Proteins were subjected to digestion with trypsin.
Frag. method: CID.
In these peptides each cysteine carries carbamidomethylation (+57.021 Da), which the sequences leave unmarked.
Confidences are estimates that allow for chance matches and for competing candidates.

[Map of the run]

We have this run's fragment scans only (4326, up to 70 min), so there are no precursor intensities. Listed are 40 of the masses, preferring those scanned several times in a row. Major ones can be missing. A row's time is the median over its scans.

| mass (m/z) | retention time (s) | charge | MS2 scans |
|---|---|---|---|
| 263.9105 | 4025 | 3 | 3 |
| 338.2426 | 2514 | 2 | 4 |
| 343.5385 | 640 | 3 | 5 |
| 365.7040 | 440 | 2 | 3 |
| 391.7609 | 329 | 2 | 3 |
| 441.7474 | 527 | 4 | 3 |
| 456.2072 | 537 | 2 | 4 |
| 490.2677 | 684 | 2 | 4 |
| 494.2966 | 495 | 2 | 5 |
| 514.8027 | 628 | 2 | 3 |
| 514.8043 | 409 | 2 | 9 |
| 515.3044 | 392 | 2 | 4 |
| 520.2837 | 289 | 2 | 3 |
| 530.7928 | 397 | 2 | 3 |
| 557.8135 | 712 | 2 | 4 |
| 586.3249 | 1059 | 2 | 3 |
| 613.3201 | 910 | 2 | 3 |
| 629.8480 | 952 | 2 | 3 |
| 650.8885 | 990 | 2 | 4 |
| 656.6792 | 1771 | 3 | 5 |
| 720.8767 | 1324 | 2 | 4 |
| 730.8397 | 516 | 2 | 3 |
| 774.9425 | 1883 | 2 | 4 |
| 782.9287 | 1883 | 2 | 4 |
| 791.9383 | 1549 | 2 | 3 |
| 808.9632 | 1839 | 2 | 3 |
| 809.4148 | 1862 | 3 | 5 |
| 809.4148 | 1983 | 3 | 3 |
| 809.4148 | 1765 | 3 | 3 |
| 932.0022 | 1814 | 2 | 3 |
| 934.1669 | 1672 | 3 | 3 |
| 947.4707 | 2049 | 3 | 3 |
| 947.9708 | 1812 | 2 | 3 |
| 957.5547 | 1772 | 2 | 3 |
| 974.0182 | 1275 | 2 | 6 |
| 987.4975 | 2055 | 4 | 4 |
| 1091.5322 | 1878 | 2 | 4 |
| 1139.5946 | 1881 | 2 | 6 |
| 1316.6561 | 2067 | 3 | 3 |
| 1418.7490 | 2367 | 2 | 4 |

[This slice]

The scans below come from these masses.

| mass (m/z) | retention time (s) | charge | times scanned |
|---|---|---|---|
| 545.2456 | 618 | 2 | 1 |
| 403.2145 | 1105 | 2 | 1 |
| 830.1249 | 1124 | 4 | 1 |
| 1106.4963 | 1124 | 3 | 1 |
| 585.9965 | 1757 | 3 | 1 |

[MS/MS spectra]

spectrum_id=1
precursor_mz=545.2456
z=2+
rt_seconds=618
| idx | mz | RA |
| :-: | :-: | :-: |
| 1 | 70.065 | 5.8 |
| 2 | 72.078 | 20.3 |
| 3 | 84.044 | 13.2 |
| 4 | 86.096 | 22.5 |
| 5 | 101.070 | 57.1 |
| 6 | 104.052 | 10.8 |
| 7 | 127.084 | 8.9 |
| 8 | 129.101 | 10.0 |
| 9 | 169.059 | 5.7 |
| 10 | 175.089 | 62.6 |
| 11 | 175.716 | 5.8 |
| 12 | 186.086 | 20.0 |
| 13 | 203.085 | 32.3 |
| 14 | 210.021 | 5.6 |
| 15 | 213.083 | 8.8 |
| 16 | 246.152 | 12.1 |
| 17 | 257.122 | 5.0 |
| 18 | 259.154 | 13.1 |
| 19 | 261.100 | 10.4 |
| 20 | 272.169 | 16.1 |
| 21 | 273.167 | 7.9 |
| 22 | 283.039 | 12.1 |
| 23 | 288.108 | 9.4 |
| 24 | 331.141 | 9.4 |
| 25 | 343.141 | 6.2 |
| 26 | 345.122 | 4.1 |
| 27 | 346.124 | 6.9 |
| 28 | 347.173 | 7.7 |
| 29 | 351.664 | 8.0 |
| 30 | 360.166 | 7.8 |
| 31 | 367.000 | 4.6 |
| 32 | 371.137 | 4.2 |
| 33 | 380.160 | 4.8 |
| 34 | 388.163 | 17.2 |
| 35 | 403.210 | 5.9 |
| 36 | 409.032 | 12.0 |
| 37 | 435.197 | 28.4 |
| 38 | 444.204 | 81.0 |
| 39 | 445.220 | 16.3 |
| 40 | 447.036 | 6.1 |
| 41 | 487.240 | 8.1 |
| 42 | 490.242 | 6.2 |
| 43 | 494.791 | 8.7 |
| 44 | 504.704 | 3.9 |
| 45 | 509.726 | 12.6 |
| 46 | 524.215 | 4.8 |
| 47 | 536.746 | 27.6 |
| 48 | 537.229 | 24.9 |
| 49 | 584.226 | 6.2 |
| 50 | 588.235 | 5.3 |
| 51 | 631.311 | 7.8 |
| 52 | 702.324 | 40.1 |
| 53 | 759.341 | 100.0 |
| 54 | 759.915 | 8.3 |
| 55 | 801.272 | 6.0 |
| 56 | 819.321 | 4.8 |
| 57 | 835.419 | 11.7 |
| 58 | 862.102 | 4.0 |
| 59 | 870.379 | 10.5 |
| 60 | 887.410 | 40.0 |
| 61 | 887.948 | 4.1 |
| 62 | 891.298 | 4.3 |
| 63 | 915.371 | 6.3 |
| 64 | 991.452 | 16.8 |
Possible peptides:
1. AMQGPDSMPR	99%
Marked peaks: 70.065 -> immonium P; 84.044 -> immonium Q-NH3; 101.070 -> immonium Q; 104.052 -> immonium M; 175.089 -> a2; 186.086 -> int QG; 203.085 -> b2; 272.169 -> y2; 331.141 -> b3; 351.664 -> y6^2; 360.166 -> a4; 371.137 -> b4-NH3; 388.163 -> b4; 403.210 -> y3; 435.197 -> y8-H2O^2; 444.204 -> y8^2; 490.242 -> y4; 509.726 -> y9^2; 588.235 -> y5-NH3; 702.324 -> y6; 759.341 -> y7; 870.379 -> y8-NH3; 887.410 -> y8; 915.371 -> b9

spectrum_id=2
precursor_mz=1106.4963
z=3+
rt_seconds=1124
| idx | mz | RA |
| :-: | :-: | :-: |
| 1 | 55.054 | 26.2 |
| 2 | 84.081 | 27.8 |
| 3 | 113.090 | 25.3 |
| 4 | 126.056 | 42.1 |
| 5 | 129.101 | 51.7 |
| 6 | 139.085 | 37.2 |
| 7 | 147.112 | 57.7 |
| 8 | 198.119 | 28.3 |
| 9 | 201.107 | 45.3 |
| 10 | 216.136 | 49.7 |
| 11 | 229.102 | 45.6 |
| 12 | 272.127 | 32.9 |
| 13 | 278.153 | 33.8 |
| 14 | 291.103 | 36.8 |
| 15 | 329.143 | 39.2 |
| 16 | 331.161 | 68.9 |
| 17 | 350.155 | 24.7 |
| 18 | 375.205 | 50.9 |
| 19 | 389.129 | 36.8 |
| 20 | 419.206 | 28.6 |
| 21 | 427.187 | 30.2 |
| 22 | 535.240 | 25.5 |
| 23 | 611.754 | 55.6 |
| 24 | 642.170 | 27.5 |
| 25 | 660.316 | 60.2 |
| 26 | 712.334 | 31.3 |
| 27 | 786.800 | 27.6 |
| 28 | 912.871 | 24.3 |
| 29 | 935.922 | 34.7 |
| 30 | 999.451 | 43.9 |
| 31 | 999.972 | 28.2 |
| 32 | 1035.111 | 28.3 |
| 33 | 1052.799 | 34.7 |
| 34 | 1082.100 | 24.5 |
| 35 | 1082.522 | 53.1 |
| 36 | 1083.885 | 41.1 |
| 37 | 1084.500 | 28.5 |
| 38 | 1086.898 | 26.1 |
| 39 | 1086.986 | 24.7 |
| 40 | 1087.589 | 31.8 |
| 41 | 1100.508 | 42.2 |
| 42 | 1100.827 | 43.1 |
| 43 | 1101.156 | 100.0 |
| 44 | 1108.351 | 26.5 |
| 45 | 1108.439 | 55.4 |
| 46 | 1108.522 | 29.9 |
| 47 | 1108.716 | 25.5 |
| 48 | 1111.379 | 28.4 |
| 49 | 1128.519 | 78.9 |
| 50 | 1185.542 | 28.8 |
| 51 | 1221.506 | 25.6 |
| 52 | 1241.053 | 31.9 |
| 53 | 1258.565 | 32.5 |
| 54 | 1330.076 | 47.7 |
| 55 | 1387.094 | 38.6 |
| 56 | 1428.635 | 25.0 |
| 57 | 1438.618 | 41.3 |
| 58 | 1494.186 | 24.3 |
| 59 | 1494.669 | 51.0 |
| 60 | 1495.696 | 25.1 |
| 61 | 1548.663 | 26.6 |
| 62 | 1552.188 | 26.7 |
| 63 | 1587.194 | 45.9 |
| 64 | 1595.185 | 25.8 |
Possible peptides:
1. SKDLTDCQDSAVQSTGMAYIRPCPTCPMK	90%
Marked peaks: 84.081 -> immonium K-NH3; 129.101 -> y1-H2O; 147.112 -> y1; 216.136 -> b2; 278.153 -> y2; 331.161 -> b3; 375.205 -> y3; 389.129 -> int CPM; 535.240 -> y4; 660.316 -> b6; 999.451 -> y17^2; 1084.500 -> y19^2; 1100.508 -> prec-H2O^3; 1100.827 -> prec-NH3^3; 1101.156 -> prec-NH3^3 isotope; 1128.519 -> y9-H2O; 1185.542 -> y21^2; 1221.506 -> b11; 1241.053 -> y22-NH3^2; 1387.094 -> y24^2; 1428.635 -> y25-H2O^2; 1494.186 -> y26^2

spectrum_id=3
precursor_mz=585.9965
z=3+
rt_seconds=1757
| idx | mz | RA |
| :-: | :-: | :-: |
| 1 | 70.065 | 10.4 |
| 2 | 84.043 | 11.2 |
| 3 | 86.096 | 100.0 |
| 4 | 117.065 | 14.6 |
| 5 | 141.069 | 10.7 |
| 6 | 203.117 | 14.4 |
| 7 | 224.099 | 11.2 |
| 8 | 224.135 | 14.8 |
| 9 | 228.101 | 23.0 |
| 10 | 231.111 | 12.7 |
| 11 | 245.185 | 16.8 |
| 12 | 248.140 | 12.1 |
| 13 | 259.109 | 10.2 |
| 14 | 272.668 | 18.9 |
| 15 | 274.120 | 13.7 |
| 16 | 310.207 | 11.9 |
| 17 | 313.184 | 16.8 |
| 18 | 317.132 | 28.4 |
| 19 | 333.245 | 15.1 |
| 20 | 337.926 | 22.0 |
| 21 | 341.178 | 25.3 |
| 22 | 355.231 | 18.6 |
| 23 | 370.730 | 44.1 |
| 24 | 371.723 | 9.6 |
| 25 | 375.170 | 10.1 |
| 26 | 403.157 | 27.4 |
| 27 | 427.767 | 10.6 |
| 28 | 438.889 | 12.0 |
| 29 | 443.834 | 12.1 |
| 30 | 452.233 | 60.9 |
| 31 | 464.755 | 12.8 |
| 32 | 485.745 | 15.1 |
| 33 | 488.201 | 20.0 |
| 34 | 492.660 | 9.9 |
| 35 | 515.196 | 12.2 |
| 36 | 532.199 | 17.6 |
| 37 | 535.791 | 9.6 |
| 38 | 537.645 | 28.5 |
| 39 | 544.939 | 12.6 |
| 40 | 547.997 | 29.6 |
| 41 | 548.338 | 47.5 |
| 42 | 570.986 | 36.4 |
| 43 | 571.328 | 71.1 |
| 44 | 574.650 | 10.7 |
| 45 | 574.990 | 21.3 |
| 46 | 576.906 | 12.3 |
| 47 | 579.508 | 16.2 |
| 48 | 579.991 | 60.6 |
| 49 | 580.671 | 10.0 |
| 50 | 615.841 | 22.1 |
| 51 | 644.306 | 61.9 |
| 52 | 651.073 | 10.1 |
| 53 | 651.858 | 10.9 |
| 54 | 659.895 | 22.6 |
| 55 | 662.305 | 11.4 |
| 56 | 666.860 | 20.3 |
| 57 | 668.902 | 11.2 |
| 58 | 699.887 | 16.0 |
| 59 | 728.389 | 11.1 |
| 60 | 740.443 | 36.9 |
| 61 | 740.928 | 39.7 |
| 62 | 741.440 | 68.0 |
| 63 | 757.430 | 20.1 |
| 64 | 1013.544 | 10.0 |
Possible peptides:
1. QFGSELLQLPVHLFK	30%
Marked peaks: 70.065 -> immonium P; 84.043 -> immonium E-H2O; 86.096 -> immonium L/I; 248.140 -> a2; 259.109 -> b2-NH3; 272.668 -> y4^2; 355.231 -> int LLQ; 370.730 -> y6^2; 403.157 -> b4-NH3; 532.199 -> b5-NH3; 579.991 -> prec-H2O^3; 644.306 -> b6-H2O; 659.895 -> y11-H2O^2; 662.305 -> b6; 666.860 -> b12-NH3^2; 668.902 -> y11^2; 740.443 -> y6; 740.928 -> y13^2

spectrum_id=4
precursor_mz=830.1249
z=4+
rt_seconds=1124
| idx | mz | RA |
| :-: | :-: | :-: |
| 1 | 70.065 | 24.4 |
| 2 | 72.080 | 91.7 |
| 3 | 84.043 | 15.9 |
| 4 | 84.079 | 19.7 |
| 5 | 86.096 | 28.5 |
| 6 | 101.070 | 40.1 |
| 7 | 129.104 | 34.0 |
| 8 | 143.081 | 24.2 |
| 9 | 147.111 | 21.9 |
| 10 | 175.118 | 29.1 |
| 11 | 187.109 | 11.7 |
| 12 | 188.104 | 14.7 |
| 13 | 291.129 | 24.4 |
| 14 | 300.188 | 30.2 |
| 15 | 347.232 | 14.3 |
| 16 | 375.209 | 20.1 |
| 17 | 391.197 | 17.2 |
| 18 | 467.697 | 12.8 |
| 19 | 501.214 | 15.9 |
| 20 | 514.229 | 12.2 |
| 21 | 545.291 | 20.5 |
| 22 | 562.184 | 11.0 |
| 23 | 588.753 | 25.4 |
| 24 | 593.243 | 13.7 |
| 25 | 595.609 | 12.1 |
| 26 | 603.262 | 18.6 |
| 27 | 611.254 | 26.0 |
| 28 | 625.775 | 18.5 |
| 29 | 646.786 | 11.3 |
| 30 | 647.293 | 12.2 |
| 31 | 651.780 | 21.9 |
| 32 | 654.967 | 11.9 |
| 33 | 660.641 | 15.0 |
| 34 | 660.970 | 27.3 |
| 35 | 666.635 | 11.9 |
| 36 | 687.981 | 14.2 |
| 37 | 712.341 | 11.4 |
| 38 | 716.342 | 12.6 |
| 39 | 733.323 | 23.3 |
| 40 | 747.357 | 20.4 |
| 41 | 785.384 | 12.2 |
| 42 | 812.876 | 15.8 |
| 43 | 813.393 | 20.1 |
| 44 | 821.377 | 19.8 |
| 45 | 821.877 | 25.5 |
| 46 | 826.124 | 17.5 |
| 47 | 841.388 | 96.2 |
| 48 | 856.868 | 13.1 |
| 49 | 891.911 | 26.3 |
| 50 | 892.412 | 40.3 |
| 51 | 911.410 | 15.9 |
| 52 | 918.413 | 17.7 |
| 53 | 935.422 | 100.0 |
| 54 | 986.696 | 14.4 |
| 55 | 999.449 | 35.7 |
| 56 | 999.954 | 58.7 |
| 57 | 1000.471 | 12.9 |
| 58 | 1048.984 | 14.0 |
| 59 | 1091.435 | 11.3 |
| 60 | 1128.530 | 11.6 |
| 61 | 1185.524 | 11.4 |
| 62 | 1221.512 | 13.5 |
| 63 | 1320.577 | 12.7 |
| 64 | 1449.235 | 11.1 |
The same neutral mass as scan 2, in a different charge state and at about the same time. Shared peaks include that scan's b11, y1, y3, y17^2 and y21^2.
Possible peptides:
1. SKDLTDCQDSAVQSTGMAYIRPCPTCPMK	90%
Marked peaks: 70.065 -> immonium P; 72.080 -> immonium V; 84.043 -> immonium Q-NH3; 86.096 -> immonium L/I; 101.070 -> immonium Q; 147.111 -> y1; 188.104 -> y3^2; 375.209 -> y3; 545.291 -> b5; 611.254 -> b11^2; 651.780 -> b12-H2O^2; 666.635 -> y17^3; 733.323 -> y6; 747.357 -> y12^2; 812.876 -> y13^2; 841.388 -> y14^2; 891.911 -> y15^2; 892.412 -> y15^2 isotope; 935.422 -> y16^2; 999.449 -> y17^2; 999.954 -> y17^2 isotope; 1048.984 -> y18^2; 1128.530 -> y9-H2O; 1185.524 -> y21^2; 1221.512 -> b11; 1320.577 -> b12

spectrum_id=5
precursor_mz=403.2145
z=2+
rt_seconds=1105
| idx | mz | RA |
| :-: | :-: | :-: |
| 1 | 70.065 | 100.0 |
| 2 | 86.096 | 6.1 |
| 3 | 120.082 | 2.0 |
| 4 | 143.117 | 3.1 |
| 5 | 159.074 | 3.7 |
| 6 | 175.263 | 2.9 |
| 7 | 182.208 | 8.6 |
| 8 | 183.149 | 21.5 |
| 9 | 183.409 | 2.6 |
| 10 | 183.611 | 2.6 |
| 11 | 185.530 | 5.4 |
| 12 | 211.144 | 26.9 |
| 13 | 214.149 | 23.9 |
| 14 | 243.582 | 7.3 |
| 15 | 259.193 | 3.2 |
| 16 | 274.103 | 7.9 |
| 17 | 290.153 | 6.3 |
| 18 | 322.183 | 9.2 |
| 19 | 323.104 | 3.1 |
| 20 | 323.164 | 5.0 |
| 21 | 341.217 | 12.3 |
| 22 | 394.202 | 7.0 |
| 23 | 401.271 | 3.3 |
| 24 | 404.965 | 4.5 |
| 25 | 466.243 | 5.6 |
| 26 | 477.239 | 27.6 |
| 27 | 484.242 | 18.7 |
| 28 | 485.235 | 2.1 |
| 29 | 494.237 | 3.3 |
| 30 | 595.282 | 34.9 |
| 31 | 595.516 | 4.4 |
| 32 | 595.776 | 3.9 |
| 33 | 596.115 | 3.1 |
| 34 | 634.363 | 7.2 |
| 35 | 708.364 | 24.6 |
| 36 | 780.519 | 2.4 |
Possible peptides:
1. PLTGDFR	90%
Marked peaks: 70.065 -> immonium P; 86.096 -> immonium L/I; 120.082 -> immonium F; 183.149 -> a2; 211.144 -> b2; 274.103 -> int TGD; 322.183 -> y2; 394.202 -> prec-H2O^2; 484.242 -> b5; 494.237 -> y4; 595.282 -> y5; 708.364 -> y6

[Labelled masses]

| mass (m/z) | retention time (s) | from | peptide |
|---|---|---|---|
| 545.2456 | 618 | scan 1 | AMQGPDSMPR |
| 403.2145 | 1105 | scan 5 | PLTGDFR |
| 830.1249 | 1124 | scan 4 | SKDLTDCQDSAVQSTGMAYIRPCPTCPMK |
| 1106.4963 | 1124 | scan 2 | SKDLTDCQDSAVQSTGMAYIRPCPTCPMK |
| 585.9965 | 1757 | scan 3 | QFGSELLQLPVHLFK (only a guess) |